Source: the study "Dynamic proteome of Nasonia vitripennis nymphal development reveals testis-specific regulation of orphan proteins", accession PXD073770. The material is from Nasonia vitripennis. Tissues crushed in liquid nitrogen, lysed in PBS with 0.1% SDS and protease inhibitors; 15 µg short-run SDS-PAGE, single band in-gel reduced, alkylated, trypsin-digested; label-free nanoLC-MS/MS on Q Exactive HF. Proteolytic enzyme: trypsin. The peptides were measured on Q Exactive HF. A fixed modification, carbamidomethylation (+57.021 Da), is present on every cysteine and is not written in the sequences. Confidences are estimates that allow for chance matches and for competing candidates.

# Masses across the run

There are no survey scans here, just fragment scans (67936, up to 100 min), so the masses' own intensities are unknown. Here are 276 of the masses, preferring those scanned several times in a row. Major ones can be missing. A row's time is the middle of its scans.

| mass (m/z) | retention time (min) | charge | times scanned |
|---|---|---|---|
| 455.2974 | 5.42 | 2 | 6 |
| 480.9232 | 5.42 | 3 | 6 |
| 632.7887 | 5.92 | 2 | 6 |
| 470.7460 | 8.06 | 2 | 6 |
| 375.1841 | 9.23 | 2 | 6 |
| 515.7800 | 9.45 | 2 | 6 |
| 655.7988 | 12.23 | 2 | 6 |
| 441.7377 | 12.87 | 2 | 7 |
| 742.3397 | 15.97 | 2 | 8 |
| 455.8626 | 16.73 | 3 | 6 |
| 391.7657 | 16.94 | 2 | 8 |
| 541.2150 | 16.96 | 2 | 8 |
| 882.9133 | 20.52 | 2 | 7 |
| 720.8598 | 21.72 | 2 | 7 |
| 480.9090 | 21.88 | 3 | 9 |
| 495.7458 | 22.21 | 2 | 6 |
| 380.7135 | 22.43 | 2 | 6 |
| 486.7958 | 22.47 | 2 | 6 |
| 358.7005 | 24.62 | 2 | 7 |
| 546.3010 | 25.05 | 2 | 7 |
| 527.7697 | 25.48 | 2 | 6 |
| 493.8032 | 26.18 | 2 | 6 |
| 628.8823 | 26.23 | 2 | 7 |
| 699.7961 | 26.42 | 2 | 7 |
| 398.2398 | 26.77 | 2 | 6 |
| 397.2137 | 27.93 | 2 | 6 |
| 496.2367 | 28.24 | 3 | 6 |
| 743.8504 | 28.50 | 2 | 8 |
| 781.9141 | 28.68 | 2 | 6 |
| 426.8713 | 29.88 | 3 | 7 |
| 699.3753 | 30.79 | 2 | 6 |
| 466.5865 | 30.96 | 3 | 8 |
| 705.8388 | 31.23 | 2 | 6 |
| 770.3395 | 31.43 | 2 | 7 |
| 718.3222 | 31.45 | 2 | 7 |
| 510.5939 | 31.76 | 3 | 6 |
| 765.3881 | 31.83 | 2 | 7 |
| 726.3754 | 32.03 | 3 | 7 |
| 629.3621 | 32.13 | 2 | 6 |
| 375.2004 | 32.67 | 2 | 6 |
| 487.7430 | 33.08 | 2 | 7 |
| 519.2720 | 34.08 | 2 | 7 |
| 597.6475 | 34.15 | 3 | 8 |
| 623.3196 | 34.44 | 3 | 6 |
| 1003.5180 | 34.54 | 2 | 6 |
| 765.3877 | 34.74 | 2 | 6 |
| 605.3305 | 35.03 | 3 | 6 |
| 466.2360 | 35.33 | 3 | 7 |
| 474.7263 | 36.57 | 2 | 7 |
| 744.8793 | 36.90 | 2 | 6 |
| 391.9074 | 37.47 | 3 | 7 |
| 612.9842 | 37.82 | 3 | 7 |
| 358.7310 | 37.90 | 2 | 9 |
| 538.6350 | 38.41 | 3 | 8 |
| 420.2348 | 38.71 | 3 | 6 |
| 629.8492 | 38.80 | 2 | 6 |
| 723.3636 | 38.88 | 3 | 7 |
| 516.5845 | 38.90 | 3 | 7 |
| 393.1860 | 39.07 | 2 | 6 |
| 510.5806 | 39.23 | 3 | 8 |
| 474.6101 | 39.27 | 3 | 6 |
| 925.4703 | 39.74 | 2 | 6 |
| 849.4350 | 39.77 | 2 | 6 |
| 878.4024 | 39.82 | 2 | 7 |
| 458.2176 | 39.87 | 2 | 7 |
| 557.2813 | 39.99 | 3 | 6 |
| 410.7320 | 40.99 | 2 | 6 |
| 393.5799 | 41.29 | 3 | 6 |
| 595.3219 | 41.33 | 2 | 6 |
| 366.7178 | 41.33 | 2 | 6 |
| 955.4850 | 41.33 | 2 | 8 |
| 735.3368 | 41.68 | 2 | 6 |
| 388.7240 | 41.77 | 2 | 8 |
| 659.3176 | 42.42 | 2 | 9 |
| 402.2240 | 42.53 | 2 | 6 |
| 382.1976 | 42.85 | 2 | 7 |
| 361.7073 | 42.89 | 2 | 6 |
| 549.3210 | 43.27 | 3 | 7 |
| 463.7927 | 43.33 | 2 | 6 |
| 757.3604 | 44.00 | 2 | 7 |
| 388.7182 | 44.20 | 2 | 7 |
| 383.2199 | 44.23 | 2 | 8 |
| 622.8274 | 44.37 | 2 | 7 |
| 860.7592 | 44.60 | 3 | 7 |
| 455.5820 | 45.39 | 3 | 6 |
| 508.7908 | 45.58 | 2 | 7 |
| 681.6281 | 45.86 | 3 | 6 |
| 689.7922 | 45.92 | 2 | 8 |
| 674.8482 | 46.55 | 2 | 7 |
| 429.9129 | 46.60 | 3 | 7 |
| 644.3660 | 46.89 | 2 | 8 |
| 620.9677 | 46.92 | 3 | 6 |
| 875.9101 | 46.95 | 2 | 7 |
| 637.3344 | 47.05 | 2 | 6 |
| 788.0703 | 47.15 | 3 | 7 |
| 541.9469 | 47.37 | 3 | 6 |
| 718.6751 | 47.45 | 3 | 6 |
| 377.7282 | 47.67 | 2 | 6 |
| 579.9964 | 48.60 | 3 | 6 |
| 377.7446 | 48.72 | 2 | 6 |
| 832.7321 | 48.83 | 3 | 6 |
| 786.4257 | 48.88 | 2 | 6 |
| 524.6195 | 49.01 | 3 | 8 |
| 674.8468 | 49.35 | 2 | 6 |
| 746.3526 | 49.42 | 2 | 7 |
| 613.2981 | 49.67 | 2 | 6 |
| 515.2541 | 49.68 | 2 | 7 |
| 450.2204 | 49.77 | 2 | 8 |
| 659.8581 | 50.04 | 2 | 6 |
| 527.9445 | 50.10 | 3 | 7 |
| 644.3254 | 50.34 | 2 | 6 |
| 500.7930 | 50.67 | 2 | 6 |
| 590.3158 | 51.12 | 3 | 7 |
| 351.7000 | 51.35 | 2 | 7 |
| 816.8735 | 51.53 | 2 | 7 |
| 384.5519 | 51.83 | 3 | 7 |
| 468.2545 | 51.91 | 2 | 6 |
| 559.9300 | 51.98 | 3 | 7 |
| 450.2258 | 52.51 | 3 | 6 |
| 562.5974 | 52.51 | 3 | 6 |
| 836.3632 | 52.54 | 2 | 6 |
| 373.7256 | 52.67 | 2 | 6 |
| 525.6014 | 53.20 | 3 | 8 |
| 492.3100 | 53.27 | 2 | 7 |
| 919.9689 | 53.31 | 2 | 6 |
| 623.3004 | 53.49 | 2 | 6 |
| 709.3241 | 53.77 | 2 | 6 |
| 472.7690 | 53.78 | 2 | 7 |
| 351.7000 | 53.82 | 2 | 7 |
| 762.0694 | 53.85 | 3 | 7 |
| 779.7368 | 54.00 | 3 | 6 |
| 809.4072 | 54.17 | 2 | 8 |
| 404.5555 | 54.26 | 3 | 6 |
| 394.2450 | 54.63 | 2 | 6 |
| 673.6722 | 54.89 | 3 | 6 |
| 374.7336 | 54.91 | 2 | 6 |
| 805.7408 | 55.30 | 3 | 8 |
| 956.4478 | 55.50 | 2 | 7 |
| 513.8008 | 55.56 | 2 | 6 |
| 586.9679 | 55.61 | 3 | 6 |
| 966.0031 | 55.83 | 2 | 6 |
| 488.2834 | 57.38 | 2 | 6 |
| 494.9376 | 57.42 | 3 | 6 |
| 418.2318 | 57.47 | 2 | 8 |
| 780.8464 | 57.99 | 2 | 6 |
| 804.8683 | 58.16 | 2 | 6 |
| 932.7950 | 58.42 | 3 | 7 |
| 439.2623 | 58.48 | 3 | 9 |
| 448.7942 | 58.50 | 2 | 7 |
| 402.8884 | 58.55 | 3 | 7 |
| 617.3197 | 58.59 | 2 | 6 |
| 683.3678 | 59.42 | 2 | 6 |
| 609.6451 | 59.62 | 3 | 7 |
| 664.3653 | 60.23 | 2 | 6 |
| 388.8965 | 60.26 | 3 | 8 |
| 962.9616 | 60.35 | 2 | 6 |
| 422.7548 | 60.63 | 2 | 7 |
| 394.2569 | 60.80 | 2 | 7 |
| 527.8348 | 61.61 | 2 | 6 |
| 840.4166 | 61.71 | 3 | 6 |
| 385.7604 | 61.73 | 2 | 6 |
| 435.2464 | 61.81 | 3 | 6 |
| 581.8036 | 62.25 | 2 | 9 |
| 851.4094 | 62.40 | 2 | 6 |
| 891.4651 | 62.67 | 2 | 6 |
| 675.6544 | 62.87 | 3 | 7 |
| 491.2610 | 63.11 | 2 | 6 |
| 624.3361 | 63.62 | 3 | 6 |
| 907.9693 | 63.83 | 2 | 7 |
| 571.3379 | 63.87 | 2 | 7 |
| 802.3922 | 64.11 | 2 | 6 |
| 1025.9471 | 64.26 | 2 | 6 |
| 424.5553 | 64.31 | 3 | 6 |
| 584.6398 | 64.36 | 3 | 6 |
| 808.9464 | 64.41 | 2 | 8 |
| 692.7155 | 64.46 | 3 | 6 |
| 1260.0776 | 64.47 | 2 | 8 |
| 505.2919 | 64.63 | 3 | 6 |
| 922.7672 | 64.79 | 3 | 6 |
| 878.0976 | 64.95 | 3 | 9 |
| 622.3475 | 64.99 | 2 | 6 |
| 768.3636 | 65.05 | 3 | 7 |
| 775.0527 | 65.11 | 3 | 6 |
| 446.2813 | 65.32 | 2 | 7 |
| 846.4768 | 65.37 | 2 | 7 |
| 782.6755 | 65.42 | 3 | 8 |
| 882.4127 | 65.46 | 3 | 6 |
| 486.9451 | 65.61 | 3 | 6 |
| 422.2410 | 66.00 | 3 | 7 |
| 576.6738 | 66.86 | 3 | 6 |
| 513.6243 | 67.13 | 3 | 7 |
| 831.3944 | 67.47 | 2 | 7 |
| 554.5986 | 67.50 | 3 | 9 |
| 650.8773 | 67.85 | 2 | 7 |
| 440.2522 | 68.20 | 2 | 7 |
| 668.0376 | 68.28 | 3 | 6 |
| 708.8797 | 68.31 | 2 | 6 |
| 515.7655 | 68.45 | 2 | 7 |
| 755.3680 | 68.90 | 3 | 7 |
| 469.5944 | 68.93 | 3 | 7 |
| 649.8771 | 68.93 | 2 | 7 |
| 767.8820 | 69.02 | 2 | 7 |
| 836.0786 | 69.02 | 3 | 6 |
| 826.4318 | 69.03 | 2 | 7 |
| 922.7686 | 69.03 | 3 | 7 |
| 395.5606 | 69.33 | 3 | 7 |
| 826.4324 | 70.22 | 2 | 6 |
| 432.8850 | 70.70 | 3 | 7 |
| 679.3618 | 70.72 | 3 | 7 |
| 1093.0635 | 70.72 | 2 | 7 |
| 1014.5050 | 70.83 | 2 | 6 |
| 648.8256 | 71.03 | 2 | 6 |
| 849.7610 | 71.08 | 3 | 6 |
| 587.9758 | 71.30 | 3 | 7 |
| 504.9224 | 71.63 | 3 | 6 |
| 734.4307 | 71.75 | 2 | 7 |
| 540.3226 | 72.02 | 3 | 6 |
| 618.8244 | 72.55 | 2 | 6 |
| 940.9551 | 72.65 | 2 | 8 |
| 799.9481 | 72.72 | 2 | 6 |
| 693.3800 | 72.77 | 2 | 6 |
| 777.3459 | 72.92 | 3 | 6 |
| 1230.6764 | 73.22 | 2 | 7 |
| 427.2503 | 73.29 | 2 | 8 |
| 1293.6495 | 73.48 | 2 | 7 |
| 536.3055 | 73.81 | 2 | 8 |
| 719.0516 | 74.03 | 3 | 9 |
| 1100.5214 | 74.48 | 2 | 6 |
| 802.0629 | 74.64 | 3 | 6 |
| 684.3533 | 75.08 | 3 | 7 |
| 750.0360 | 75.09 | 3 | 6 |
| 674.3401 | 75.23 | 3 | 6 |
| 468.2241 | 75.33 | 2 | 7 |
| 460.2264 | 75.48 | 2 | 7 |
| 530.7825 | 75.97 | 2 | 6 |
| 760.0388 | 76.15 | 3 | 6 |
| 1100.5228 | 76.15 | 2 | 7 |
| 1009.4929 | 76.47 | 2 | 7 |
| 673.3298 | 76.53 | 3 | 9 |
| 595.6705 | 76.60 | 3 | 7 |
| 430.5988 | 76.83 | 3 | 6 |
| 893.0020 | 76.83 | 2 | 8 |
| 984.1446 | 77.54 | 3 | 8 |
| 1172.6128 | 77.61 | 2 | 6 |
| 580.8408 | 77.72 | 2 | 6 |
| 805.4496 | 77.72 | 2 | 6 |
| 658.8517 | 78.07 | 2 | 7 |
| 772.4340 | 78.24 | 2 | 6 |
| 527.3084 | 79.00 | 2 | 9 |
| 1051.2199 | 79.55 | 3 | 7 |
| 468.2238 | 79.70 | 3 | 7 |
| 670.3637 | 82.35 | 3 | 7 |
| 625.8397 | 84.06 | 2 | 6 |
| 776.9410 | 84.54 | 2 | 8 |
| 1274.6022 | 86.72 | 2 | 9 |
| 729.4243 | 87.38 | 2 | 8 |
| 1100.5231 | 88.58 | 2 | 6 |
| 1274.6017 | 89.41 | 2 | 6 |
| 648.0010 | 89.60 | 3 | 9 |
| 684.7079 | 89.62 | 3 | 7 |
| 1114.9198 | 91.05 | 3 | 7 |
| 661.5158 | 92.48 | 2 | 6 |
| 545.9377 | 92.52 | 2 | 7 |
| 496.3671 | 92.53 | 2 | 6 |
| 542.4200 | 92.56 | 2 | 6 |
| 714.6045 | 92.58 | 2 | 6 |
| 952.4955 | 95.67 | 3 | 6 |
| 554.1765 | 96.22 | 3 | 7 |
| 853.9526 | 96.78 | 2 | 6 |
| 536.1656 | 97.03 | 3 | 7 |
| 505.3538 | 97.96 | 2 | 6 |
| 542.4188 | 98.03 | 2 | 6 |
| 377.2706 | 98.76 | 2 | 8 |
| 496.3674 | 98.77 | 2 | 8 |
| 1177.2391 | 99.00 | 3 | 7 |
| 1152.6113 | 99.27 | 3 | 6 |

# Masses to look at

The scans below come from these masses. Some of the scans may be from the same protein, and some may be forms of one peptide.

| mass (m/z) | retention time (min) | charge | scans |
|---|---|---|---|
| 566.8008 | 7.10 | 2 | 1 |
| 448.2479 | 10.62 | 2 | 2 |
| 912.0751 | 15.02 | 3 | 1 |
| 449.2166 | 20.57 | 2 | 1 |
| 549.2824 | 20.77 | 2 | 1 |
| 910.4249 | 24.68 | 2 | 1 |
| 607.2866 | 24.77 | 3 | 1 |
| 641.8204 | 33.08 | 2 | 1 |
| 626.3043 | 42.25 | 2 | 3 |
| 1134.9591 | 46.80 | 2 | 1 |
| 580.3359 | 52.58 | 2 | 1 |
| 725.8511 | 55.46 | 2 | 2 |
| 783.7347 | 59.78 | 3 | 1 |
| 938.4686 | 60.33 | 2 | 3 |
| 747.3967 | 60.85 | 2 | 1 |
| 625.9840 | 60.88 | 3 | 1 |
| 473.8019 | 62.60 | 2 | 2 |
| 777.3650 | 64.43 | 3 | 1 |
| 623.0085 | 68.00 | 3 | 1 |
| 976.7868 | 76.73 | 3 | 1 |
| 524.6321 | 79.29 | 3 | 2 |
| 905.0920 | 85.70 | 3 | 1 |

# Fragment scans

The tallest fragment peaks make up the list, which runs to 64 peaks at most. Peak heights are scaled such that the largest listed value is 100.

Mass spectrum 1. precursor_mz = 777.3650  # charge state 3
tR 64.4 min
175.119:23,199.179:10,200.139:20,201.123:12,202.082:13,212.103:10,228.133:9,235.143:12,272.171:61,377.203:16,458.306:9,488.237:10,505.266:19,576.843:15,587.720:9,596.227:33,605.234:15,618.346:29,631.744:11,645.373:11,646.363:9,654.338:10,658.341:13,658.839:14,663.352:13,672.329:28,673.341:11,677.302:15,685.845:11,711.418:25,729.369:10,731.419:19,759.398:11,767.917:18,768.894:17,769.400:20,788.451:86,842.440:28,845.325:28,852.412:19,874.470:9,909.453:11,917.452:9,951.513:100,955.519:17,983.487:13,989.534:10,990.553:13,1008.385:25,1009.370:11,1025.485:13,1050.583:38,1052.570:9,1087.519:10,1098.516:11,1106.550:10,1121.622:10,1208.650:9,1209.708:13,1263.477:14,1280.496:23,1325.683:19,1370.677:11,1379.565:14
Leading candidate: KQDEDDNYNSAVYGLLQTEK 99%
Protein: RAP domain-containing protein (A0A7M7H903)
Fragment annotation:
202.082 internal-NS
377.203 y3
488.237 y4-NH3
505.266 y4
596.227 b10-H2O^2
605.234 b10^2
618.346 y5
631.744 b11-H2O^2
788.451 y7
845.325 b7
951.513 y8
1008.385 b8
1050.583 y9
1121.622 y10
1208.650 y11
1263.477 b11-NH3
1280.496 b11
1379.565 b12
Further peaks fit a co-eluting peptide: QTPSWLGLPNNAEK (2+), giving y6 672.329, y8 842.440, y9 955.519, y12 1325.683

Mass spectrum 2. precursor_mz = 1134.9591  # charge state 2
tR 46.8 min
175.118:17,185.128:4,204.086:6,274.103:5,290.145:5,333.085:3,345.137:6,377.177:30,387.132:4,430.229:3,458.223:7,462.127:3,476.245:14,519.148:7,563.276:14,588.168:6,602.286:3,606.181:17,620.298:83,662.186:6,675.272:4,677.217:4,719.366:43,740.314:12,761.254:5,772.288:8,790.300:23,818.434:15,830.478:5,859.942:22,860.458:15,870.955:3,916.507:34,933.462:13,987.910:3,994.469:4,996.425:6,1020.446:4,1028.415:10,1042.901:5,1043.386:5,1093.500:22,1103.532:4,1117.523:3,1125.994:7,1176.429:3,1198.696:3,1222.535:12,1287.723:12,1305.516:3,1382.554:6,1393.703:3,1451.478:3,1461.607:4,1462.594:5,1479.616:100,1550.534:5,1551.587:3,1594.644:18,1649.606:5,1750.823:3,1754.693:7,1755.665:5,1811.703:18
Leading candidate: IASGEGCDPCECDVVGSVSDR 99%
Protein: Laminin subunit beta-2 (100123956, A0A7M7H7N2)
Fragment annotation:
175.118 y1
185.128 b2
274.103 internal-SGE
290.145 y2
333.085 internal-GCD
345.137 internal-ASGE
377.177 y3
387.132 internal-PCE
430.229 a5
458.223 b5
462.127 internal-EGCD
476.245 y4
563.276 y5
602.286 y6-H2O
620.298 y6
662.186 internal-PCECD
675.272 b7
719.366 y7
740.314 y13^2
761.254 internal-PCECDV
772.288 b8-H2O
790.300 b8
818.434 y8
933.462 y9
1042.901 y19^2
1093.500 y10
1176.429 b11
1222.535 y11
1382.554 y12
1451.478 b13
1461.607 y13-H2O
1462.594 y13-NH3
1479.616 y13
1594.644 y14
1649.606 b15
1811.703 y16

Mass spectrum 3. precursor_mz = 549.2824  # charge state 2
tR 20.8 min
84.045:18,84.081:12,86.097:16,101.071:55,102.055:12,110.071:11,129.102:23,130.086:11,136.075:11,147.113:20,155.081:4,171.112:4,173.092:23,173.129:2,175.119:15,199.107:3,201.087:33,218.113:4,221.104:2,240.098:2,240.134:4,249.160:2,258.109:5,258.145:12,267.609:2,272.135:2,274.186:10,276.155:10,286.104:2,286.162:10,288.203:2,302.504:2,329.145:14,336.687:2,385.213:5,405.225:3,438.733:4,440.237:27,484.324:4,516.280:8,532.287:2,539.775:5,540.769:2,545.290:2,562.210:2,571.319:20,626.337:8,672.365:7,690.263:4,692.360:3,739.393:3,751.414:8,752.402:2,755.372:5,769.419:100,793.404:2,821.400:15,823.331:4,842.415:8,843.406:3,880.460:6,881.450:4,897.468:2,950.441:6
Leading candidate: AEQPTPAEVR 99%
Protein: Laminin subunit beta-2 (100123956, A0A7M7H7N2)
Fragment annotation:
84.045 imm. E-H2O
101.071 imm. Q
102.055 imm. E
171.112 internal-PT-CO
173.092 a2
175.119 y1
199.107 internal-PT
201.087 b2
240.098 internal-EQ-H2O
258.109 internal-EQ
274.186 y2
286.162 y5^2
329.145 b3
336.687 y6^2
385.213 y7^2
440.237 y8-H2O^2
540.769 precursor-NH3^2
571.319 y5
672.365 y6
751.414 y7-H2O
769.419 y7

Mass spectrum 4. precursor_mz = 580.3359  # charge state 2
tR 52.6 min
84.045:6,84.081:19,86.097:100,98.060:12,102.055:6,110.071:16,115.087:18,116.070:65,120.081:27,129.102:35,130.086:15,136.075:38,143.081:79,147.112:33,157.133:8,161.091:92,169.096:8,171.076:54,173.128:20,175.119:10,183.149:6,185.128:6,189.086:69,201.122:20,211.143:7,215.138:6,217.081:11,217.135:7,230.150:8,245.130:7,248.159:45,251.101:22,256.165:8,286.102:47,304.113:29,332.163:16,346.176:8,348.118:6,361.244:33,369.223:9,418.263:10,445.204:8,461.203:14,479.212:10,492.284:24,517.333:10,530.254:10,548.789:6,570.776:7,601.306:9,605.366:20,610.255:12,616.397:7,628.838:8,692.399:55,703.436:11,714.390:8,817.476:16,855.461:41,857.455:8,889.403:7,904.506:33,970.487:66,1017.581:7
Leading candidate: AALSNSVVSALK 99%
Protein: RAP domain-containing protein (A0A7M7H903)
Fragment annotation:
84.081 imm. K-NH3
86.097 imm. L/I
115.087 a2
129.102 y1-H2O
130.086 y1-NH3
143.081 b2
147.112 y1
256.165 b3
418.263 y4
517.333 y5
616.397 y6
703.436 y7
817.476 y8
904.506 y9
Further peaks fit a co-eluting peptide: STDYSLMITK (2+), giving b2 189.086, y2 248.159, b3 304.113, y3 361.244, y4 492.284, y5 605.366, y6 692.399, y7 855.461, y8 970.487

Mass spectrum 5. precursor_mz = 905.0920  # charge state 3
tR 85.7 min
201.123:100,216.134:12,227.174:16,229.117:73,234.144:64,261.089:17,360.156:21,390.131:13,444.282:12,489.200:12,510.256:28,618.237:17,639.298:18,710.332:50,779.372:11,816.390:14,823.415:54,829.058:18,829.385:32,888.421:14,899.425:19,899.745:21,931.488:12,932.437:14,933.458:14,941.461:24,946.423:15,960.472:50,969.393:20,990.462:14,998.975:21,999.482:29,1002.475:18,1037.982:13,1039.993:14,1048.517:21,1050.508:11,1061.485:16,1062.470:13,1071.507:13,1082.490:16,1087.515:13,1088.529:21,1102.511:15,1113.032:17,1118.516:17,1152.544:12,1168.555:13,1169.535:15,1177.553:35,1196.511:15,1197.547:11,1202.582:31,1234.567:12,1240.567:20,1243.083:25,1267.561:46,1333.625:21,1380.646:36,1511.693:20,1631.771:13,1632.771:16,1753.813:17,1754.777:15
Leading candidate: DLMEEVDHLNALMNQHLAEFESK 99%
Protein: Laminin subunit beta-2 (100123956, A0A7M7H7N2)
Fragment annotation:
201.123 a2
216.134 y2-H2O
229.117 b2
234.144 y2
261.089 internal-ME
360.156 b3
390.131 internal-MEE
489.200 b4
510.256 y4
618.237 b5
639.298 y5
710.332 y6
816.390 y14^2
823.415 y7
899.425 precursor-NH3^3
941.461 y16^2
960.472 y8
969.393 b8
990.462 y17-NH3^2
998.975 y17^2
999.482 y17^2 isotope
1002.475 b17^2
1037.982 b18^2
1039.993 y18-NH3^2
1048.517 y18^2
1071.507 y9-NH3
1082.490 b9
1088.529 y9
1102.511 b19^2
1113.032 y19^2
1168.555 y20-H2O^2
1177.553 y20^2
1196.511 b10
1202.582 y10
1234.567 y21-NH3^2
1240.567 b21^2
1243.083 y21^2
1267.561 b11
1333.625 y11
1380.646 b12
1511.693 b13
1631.771 y14
1632.771 y14 isotope
1753.813 b15

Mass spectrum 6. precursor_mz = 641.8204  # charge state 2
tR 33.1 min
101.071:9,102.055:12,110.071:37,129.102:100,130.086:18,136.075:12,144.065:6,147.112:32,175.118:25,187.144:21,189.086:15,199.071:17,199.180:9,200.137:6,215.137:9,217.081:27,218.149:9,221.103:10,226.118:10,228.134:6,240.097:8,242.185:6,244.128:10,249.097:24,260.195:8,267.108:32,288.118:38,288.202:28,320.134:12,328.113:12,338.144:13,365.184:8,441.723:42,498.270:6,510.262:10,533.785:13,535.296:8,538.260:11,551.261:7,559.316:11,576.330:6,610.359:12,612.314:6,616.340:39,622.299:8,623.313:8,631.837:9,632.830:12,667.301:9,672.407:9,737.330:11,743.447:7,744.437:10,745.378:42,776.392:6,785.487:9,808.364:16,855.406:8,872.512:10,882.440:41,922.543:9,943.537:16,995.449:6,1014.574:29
Leading candidate: TDALHEGAAELR 99%
Protein: Laminin subunit beta-2 (100123956, A0A7M7H7N2)
Fragment annotation:
102.055 imm. E
110.071 imm. H
175.118 y1
189.086 a2
199.071 b2-H2O
217.081 b2
249.097 internal-HE-H2O
267.108 internal-HE
288.118 b3
288.202 y2
441.723 y8^2
498.270 y9^2
510.262 a5
533.785 y10^2
538.260 b5
559.316 y5
616.340 y6
667.301 b6
745.378 y7
882.440 y8
995.449 b10
Further peaks fit a co-eluting peptide: DTEQADAWM[Oxidation]AK (2+), giving y1 147.112, y2 218.149, y3 365.184, y4 551.261, y5 622.299, y6 737.330, y7 808.364

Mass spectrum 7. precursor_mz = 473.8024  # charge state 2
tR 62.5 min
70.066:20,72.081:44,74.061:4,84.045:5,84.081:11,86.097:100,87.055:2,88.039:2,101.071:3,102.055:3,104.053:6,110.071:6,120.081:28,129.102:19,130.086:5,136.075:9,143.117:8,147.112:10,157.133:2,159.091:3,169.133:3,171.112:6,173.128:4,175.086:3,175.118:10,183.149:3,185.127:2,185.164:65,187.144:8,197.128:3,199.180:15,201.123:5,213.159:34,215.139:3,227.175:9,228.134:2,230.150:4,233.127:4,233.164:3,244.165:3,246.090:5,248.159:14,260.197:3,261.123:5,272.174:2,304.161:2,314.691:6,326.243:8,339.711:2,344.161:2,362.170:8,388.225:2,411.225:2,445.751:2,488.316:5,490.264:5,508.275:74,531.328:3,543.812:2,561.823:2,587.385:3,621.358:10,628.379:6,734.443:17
Leading candidate: VLLIPYTK 99%
Protein: RAP domain-containing protein (A0A7M7H903)
Fragment annotation:
70.066 imm. P
72.081 imm. V
74.061 imm. T
84.081 imm. K-NH3
86.097 imm. L/I
129.102 y1-H2O
130.086 y1-NH3
136.075 imm. Y
147.112 y1
185.164 a2
199.180 internal-LL-CO
213.159 b2
227.175 internal-LL
230.150 y2-H2O
233.127 internal-PY-CO
248.159 y2
261.123 internal-PY
326.243 b3
344.161 internal-PYT-H2O
362.170 internal-PYT
411.225 y3
490.264 y4-H2O
508.275 y4
621.358 y5
734.443 y6

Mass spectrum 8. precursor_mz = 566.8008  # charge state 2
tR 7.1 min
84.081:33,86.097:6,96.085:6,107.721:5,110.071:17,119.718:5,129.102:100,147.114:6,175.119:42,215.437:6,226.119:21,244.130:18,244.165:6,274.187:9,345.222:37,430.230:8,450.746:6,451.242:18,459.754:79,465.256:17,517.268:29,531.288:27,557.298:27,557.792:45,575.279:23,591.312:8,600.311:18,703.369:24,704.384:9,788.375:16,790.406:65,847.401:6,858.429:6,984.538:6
Leading candidate: VDKSKDDIGR 99%
Protein: Laminin subunit beta-2 (100123956, A0A7M7H7N2)
Fragment annotation:
84.081 imm. K-NH3
86.097 imm. L/I
175.119 y1
244.130 internal-DK
345.222 y3
430.230 b4
450.746 y8-H2O^2
459.754 y8^2
517.268 y9^2
557.792 precursor-H2O^2
575.279 y5
703.369 y6
788.375 b7
790.406 y7

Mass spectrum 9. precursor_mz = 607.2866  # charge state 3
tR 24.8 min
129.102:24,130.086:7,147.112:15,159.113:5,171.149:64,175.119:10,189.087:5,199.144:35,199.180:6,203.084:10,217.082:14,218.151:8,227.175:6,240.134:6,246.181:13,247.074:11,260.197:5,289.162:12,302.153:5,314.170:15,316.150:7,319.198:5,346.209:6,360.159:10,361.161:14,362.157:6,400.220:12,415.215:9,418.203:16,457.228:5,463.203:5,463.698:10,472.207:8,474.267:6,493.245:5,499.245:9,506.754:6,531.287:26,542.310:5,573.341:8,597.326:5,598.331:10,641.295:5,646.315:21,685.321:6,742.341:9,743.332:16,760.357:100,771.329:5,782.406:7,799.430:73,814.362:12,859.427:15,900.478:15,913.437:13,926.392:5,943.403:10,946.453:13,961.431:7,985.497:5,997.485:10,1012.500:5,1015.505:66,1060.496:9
Leading candidate: QKADDTTNSVNDLENR 99%
Protein: Laminin subunit beta-2 (100123956, A0A7M7H7N2)
Fragment annotation:
175.119 y1
240.134 b2-NH3
289.162 y2
418.203 y3
472.207 b9-H2O^2
531.287 y4
641.295 b6-H2O
646.315 y5
742.341 b7-H2O
760.357 b7
814.362 b15-H2O^2
859.427 y7
943.403 b9-H2O
946.453 y8
961.431 b9
1060.496 b10

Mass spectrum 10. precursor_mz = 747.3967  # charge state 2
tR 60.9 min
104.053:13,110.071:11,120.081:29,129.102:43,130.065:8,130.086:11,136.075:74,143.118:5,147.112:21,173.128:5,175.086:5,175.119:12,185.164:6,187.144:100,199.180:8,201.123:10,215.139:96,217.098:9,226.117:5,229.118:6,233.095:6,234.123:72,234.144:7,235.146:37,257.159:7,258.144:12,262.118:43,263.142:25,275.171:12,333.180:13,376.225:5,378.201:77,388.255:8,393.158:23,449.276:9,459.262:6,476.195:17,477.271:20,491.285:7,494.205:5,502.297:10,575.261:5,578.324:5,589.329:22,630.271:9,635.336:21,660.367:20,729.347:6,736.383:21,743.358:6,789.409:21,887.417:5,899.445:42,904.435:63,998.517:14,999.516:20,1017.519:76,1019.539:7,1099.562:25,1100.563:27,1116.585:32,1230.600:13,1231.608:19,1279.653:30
Leading candidate: TLYVIDEASNIQK 99%
Protein: Laminin subunit beta-2 (100123956, A0A7M7H7N2)
Fragment annotation:
129.102 y1-H2O
130.086 y1-NH3
136.075 imm. Y
147.112 y1
187.144 a2
201.123 internal-ID-CO
215.139 b2
229.118 internal-ID
257.159 y2-H2O
258.144 y2-NH3
275.171 y2
376.225 internal-LYV
378.201 b3
388.255 y3
449.276 a4
459.262 b4-H2O
477.271 b4
502.297 y4
589.329 y5
660.367 y6
789.409 y7
887.417 y8-NH3
904.435 y8
999.516 y9-H2O
1017.519 y9
1099.562 y10-NH3
1100.563 y10-NH3 isotope
1116.585 y10
1279.653 y11

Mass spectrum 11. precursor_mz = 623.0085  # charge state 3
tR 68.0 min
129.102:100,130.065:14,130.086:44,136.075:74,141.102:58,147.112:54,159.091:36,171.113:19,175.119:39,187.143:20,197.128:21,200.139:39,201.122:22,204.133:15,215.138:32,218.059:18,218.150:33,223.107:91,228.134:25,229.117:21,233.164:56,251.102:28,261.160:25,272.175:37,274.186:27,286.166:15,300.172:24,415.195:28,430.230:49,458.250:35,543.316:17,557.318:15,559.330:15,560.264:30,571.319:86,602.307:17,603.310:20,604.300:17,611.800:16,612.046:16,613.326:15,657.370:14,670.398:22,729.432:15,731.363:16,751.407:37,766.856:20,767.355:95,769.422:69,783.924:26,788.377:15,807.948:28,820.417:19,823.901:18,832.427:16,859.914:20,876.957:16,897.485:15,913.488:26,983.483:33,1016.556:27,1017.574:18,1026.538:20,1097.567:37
Leading candidate: IWDLLKAEQPTPAEVR picked at isotope +1 99%
Protein: Laminin subunit beta-2 (100123956, A0A7M7H7N2)
Fragment annotation:
159.091 imm. W
175.119 y1
272.175 a2
274.186 y2
286.166 y5^2
300.172 b2
415.195 b3
571.319 y5
613.326 y11^2
751.407 y7-H2O
769.422 y7
783.924 y14^2
876.957 y15^2
897.485 y8
1026.538 y9
1097.567 y10

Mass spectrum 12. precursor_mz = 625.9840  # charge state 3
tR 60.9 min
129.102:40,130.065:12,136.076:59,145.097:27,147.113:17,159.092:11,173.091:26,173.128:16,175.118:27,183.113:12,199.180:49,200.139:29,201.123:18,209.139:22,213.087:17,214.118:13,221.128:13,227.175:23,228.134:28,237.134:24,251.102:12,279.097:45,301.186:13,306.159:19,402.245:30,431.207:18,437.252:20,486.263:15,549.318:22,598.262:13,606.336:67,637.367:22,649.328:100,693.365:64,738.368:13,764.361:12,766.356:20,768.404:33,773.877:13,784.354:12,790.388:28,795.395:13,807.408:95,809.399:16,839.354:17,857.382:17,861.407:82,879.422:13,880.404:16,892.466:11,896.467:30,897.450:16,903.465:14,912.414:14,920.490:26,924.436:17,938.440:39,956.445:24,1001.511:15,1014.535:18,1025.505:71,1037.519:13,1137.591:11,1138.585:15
Leading candidate: ATPEHYASVLNSGFLNR 99%
Protein: RAP domain-containing protein (A0A7M7H903)
Fragment annotation:
136.076 imm. Y
145.097 a2
173.091 b2
175.118 y1
402.245 y3
549.318 y4
598.262 internal-PEHYA
606.336 y5
693.365 y6
790.388 y7-NH3
807.408 y7
857.382 b8
903.465 y8-NH3
920.490 y8
938.440 b9-H2O
956.445 b9

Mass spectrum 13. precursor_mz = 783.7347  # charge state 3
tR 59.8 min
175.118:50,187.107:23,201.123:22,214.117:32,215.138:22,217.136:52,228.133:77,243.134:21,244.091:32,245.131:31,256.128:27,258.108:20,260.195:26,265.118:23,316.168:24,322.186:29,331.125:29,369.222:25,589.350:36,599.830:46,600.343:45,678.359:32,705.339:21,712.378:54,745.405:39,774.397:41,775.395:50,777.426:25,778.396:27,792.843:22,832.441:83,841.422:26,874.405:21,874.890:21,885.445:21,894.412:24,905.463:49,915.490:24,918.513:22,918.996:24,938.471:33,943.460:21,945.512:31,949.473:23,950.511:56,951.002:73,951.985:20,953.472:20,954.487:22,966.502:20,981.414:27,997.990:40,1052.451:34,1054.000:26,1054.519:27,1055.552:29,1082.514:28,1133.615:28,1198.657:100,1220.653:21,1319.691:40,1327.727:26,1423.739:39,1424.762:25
Leading candidate: LNVNVGEAEPSALTIHNDISQK 90%
Protein: FYVE-type domain-containing protein (A0A7M7LQX7)
Fragment annotation:
228.133 b2
712.378 y13^2
841.422 y7
905.463 y17^2
954.487 y8
1055.552 y9
1423.739 y13

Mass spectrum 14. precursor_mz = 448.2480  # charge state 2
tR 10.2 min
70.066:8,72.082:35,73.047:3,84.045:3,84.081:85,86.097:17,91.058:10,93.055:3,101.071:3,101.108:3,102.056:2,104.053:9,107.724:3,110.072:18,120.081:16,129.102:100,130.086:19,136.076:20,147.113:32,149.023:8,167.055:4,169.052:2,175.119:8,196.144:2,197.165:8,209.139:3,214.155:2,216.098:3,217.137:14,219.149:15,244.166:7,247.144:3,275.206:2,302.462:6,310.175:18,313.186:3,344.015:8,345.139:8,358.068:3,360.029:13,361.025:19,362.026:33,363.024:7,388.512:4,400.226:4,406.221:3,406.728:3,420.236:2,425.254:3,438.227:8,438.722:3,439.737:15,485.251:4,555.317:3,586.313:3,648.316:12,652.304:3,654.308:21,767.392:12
Leading candidate: KLSQEYK 55%
Protein: Laminin subunit beta-2 (100123956, A0A7M7H7N2), if the peptide is right
Fragment annotation:
84.045 imm. E-H2O
84.081 imm. K-NH3
86.097 imm. L/I
101.071 imm. Q
101.108 a1
102.056 imm. E
129.102 y1-H2O
130.086 y1-NH3
136.076 imm. Y
147.113 y1
310.175 y2
345.139 internal-SQE
439.737 precursor-NH3^2
586.313 b5
654.308 y5
767.392 y6

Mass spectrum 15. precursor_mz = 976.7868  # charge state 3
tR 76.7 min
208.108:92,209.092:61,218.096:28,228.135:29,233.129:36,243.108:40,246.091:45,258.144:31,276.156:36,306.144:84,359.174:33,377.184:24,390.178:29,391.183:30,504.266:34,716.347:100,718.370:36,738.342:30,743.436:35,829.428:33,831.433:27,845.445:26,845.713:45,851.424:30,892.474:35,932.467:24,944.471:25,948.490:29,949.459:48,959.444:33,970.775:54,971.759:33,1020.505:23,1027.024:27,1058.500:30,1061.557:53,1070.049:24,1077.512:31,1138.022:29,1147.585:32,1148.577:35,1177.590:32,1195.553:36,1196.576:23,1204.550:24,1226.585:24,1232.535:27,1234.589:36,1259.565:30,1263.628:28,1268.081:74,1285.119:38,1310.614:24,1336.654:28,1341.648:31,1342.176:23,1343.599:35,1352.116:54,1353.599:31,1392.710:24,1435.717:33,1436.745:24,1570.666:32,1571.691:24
Leading candidate: QPPAPYNTTQFLMEDHNDLPDLDEK 99%
Protein: Protein HEXIM1 (A0A7M7G2T5)
Fragment annotation:
208.108 b2-H2O
209.092 b2-NH3
258.144 y2-H2O
276.156 y2
306.144 b3-NH3
377.184 b4-NH3
391.183 y3
504.266 y4
716.347 y6
829.428 y7
944.471 y8
970.775 precursor-H2O^3
1058.500 y9
1138.022 y19^2
1195.553 y10
1259.565 y21-NH3^2
1268.081 y21^2
1341.648 b12-NH3
1343.599 y23-NH3^2
1352.116 y23^2
1570.666 y13

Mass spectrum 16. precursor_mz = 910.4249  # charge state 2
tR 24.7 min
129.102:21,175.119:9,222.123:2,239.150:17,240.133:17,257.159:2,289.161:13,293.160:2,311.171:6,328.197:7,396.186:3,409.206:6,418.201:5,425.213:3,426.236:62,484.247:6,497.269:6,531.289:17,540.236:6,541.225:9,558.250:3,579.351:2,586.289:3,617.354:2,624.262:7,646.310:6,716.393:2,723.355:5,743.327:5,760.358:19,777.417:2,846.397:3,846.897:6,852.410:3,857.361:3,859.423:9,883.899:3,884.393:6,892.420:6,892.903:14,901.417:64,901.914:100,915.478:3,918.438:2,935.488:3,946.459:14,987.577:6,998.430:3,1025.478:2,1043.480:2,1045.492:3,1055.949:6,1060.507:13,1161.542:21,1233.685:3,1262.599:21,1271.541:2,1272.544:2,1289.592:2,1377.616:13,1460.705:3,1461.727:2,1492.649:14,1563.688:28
The same neutral mass as scan 9, in a different charge state and at about the same time. The peaks in common include that scan's b10, y1, y2, y3, y4, y5, y7 and y8.
Leading candidate: QKADDTTNSVNDLENR 99%
Protein: Laminin subunit beta-2 (100123956, A0A7M7H7N2)
Fragment annotation:
175.119 y1
239.150 b2-H2O
240.133 b2-NH3
257.159 b2
289.161 y2
311.171 b3-NH3
328.197 b3
418.201 y3
425.213 b4-H2O
531.289 y4
540.236 b5-H2O
541.225 b5-NH3
558.250 b5
646.310 y5
743.327 b7-NH3
760.358 b7
846.397 y15^2
857.361 b8-NH3
859.423 y7
901.417 precursor-H2O^2
901.914 precursor-NH3^2
946.459 y8
1043.480 b10-NH3
1060.507 b10
1161.542 y10
1262.599 y11
1271.541 b12-H2O
1272.544 b12-NH3
1377.616 y12
1492.649 y13
1563.688 y14

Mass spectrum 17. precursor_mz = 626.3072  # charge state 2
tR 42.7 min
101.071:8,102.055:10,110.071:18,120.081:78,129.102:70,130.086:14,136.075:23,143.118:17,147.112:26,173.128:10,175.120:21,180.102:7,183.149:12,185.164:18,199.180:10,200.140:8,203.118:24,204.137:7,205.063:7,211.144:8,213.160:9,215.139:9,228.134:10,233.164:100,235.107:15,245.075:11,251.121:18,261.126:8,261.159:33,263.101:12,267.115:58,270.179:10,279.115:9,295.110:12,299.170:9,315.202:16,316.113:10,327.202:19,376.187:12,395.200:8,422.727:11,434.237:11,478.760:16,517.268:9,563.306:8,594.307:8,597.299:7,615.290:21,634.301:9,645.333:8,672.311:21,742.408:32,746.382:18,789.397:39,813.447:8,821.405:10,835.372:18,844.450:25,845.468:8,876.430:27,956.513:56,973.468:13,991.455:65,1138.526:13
Leading candidate: LFDSPETESVK 99%
Protein: RAP domain-containing protein (A0A7M7H903)
Fragment annotation:
102.055 imm. E
120.081 imm. F
129.102 y1-H2O
130.086 y1-NH3
147.112 y1
233.164 a2
261.159 b2
315.202 y3-H2O
376.187 b3
395.200 y7^2
563.306 y5
789.397 y7
876.430 y8
991.455 y9
1138.526 y10

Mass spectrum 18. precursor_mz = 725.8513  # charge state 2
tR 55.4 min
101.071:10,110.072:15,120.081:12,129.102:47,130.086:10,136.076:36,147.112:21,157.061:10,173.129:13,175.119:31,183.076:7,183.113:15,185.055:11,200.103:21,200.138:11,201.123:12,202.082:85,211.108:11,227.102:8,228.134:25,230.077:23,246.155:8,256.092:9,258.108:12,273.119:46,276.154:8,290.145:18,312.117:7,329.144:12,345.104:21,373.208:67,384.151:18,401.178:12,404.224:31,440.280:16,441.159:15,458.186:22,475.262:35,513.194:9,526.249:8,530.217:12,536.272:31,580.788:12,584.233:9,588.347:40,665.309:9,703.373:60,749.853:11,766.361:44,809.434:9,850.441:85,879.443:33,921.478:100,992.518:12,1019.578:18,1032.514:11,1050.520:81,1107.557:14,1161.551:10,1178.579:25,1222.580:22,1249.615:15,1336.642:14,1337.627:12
Leading candidate: SNAQEAFDLASAAR 99%
Protein: Laminin subunit beta-2 (100123956, A0A7M7H7N2)
Fragment annotation:
101.071 imm. Q
120.081 imm. F
175.119 y1
185.055 b2-NH3
200.103 internal-AQ
202.082 b2
246.155 y2
256.092 b3-NH3
258.108 internal-QE
273.119 b3
329.144 internal-AQE
384.151 b4-NH3
401.178 b4
404.224 y4
475.262 y5
513.194 b5-NH3
530.217 b5
580.788 y11-H2O^2
584.233 b6-NH3
588.347 y6
703.373 y7
850.441 y8
921.478 y9
1032.514 y10-H2O
1050.520 y10
1161.551 y11-NH3
1178.579 y11
1249.615 y12

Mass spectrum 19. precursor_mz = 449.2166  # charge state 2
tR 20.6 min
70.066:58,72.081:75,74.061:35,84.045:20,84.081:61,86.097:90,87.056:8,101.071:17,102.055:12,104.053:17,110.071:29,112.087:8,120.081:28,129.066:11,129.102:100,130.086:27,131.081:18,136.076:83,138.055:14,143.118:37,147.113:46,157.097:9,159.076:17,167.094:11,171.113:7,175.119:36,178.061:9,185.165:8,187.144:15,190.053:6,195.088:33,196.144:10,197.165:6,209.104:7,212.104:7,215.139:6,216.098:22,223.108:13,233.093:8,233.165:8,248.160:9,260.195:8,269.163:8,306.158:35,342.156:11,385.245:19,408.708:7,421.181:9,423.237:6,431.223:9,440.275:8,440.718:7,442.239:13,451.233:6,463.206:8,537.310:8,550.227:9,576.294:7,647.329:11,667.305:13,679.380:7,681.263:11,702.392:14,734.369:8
Leading candidate: YSALCQR 99%
Protein: C-Maf-inducing protein PH domain-containing protein (A0A7M7QCG8)
Fragment annotation:
84.045 imm. Q-NH3
86.097 imm. L/I
101.071 imm. Q
112.087 imm. R-NH3
136.076 imm. Y
175.119 y1
223.108 a2
233.093 b2-H2O
463.206 y3
576.294 y4
647.329 y5
734.369 y6

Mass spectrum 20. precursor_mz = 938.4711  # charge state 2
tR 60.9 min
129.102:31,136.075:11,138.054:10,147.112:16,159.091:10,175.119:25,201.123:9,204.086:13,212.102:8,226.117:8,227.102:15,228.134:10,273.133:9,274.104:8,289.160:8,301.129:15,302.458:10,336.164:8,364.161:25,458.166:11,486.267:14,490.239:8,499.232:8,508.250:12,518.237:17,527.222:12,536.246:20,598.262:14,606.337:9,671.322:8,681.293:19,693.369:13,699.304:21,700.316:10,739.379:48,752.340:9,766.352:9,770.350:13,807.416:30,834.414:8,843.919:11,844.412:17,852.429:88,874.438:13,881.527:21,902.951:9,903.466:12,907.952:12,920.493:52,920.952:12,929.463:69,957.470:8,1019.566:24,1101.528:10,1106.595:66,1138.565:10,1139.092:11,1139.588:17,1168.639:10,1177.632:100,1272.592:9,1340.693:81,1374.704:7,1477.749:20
Same neutral mass as scan 12, at another charge and at about the same time. Shared peaks include scan 12's y1, y5, y6, y7 and y8.
Leading candidate: ATPEHYASVLNSGFLNR 99%
Protein: RAP domain-containing protein (A0A7M7H903)
Fragment annotation:
136.075 imm. Y
175.119 y1
227.102 internal-PE
228.134 internal-LN
273.133 internal-HY-CO
289.160 y2
301.129 internal-HY
364.161 internal-PEH
508.250 a5
518.237 b5-H2O
527.222 internal-PEHY
536.246 b5
598.262 internal-PEHYA
606.337 y5
681.293 b6-H2O
693.369 y6
699.304 b6
739.379 y13^2
752.340 b7-H2O
770.350 b7
807.416 y7
843.919 y15-NH3^2
852.429 y15^2
902.951 y16^2
903.466 y8-NH3
920.493 y8
929.463 precursor-H2O^2
1019.566 y9
1106.595 y10
1177.632 y11
1340.693 y12
1477.749 y13

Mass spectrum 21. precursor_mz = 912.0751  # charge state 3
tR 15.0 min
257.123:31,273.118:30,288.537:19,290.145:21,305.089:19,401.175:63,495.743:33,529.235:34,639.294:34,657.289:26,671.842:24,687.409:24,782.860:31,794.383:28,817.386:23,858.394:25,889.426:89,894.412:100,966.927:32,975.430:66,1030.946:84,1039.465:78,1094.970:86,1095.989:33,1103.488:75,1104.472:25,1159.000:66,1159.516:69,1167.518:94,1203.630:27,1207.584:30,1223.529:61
Leading candidate: SGQQQQQQQESAEASEPSRDSETAK 90%
Protein: Protein HEXIM1 (A0A7M7G2T5)
Fragment annotation:
257.123 internal-QQ
273.118 b3
401.175 b4
495.743 y9^2
529.235 b5
639.294 y12^2
657.289 b6
782.860 y15^2
966.927 y18-NH3^2
975.430 y18^2
1030.946 y19-NH3^2
1039.465 y19^2
1094.970 y20-NH3^2
1103.488 y20^2
1159.000 y21-NH3^2
1167.518 y21^2

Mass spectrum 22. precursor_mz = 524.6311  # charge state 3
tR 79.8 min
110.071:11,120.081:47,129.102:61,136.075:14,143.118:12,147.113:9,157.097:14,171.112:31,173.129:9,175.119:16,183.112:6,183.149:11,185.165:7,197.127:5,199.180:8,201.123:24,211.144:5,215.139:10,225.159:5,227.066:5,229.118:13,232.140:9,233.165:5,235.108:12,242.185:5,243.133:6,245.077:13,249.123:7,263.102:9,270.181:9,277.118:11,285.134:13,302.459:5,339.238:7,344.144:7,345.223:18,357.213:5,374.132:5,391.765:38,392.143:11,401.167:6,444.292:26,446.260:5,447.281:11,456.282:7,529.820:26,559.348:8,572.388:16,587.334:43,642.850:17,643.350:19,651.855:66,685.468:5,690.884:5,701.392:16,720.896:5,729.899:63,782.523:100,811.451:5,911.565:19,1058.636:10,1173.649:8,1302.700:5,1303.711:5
Leading candidate: LGVEDFEPLKVIGR 99%
Protein: non-specific serine/threonine protein kinase (A0A7M7PVP6)
Fragment annotation:
120.081 imm. F
129.102 internal-GV-CO
143.118 a2
157.097 internal-GV
171.112 b2
175.119 y1
183.149 internal-PL-CO
201.123 internal-VE-CO
211.144 internal-PL
227.066 internal-ED-H2O
229.118 internal-VE
232.140 y2
235.108 internal-DF-CO
242.185 a3
245.077 internal-ED
249.123 internal-FE-CO
263.102 internal-DF
270.181 b3
277.118 internal-FE
339.238 internal-PLK
344.144 internal-VED
345.223 y3
374.132 internal-EDF-H2O
391.765 y7^2
392.143 internal-EDF
401.167 internal-GVED
444.292 y4
447.281 y8-H2O^2
456.282 y8^2
529.820 y9^2
572.388 y5
587.334 y10^2
642.850 y11-H2O^2
643.350 y11-H2O^2 isotope
651.855 y11^2
685.468 y6
701.392 y12^2
720.896 y13-H2O^2
729.899 y13^2
782.523 y7
911.565 y8
1058.636 y9
1173.649 y10
1302.700 y11
1303.711 y11 isotope

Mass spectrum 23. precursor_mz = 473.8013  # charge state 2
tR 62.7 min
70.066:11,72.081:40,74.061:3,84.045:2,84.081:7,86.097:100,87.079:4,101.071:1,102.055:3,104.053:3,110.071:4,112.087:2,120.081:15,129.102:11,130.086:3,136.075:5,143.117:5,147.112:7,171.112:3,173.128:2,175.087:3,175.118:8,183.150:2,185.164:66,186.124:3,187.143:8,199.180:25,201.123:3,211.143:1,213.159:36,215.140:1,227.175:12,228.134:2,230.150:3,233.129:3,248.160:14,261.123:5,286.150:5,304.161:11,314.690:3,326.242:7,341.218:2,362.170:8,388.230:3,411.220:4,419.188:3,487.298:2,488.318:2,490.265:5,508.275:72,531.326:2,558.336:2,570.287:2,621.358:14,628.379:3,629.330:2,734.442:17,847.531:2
Same precursor as scan 7 and at about the same time. The peaks in common include scan 7's b2, b3, y1, y2, y3, y4, y5 and y6.
Leading candidate: VLLIPYTK 99%
Protein: RAP domain-containing protein (A0A7M7H903)
Fragment annotation:
70.066 imm. P
72.081 imm. V
74.061 imm. T
84.081 imm. K-NH3
86.097 imm. L/I
129.102 y1-H2O
130.086 y1-NH3
136.075 imm. Y
147.112 y1
183.150 internal-IP-CO
185.164 a2
199.180 internal-LL-CO
211.143 internal-IP
213.159 b2
227.175 internal-LL
230.150 y2-H2O
233.129 internal-PY-CO
248.160 y2
261.123 internal-PY
326.242 b3
362.170 internal-PYT
411.220 y3
490.265 y4-H2O
508.275 y4
621.358 y5
734.442 y6
847.531 y7

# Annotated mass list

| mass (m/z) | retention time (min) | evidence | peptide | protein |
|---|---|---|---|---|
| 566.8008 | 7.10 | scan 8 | VDKSKDDIGR | Laminin subunit beta-2 (A0A7M7H7N2) |
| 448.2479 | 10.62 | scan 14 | KLSQEYK (uncertain) | Laminin subunit beta-2 (A0A7M7H7N2), if the peptide is right |
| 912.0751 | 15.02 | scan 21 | SGQQQQQQQESAEASEPSRDSETAK | Protein HEXIM1 (A0A7M7G2T5) |
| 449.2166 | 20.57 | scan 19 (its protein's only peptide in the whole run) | YSALCQR | C-Maf-inducing protein PH domain-containing protein (A0A7M7QCG8) (rests on one peptide) |
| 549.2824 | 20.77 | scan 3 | AEQPTPAEVR | Laminin subunit beta-2 (A0A7M7H7N2) |
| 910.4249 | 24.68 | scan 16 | QKADDTTNSVNDLENR | Laminin subunit beta-2 (A0A7M7H7N2) |
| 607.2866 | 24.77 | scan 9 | QKADDTTNSVNDLENR | Laminin subunit beta-2 (A0A7M7H7N2) |
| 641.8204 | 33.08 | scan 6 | TDALHEGAAELR | Laminin subunit beta-2 (A0A7M7H7N2) |
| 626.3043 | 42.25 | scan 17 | LFDSPETESVK | RAP domain-containing protein (A0A7M7H903) |
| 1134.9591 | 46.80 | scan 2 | IASGEGCDPCECDVVGSVSDR | Laminin subunit beta-2 (A0A7M7H7N2) |
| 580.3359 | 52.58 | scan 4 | AALSNSVVSALK | RAP domain-containing protein (A0A7M7H903) |
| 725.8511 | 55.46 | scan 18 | SNAQEAFDLASAAR | Laminin subunit beta-2 (A0A7M7H7N2) |
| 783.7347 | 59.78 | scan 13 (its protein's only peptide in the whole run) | LNVNVGEAEPSALTIHNDISQK | FYVE-type domain-containing protein (A0A7M7LQX7) (rests on one peptide) |
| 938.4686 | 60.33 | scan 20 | ATPEHYASVLNSGFLNR | RAP domain-containing protein (A0A7M7H903) |
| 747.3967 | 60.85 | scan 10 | TLYVIDEASNIQK | Laminin subunit beta-2 (A0A7M7H7N2) |
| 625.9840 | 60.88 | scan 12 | ATPEHYASVLNSGFLNR | RAP domain-containing protein (A0A7M7H903) |
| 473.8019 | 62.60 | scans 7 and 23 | VLLIPYTK | RAP domain-containing protein (A0A7M7H903) |
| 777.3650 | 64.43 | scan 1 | KQDEDDNYNSAVYGLLQTEK | RAP domain-containing protein (A0A7M7H903) |
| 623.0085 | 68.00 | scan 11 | IWDLLKAEQPTPAEVR picked at isotope +1 | Laminin subunit beta-2 (A0A7M7H7N2) |
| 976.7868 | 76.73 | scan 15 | QPPAPYNTTQFLMEDHNDLPDLDEK | Protein HEXIM1 (A0A7M7G2T5) |
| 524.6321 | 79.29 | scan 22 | LGVEDFEPLKVIGR | non-specific serine/threonine protein kinase (A0A7M7PVP6) |
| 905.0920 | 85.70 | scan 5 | DLMEEVDHLNALMNQHLAEFESK | Laminin subunit beta-2 (A0A7M7H7N2) |

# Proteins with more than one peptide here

- Scans 1, 4, 7, 12, 17, 20 and 23: 5 peptides of RAP domain-containing protein (A0A7M7H903). These scans cover residues 177-196, 373-400, 441-452 and 537-544 of its 566 residues.
- Scans 2, 3, 5, 6, 8, 9, 10, 11, 16 and 18: 9 peptides of Laminin subunit beta-2 (100123956, A0A7M7H7N2). These scans cover residues 1102-1122, 1224-1236, 1320-1331, 1496-1509, 1526-1541, 1658-1673, 1728-1737 and 1775-1797 of its 1804 residues. Scan 14 may belong here too.
- Scans 15 and 21: 2 peptides of Protein HEXIM1 (A0A7M7G2T5). These scans cover residues 224-248 and 354-378 of its 511 residues.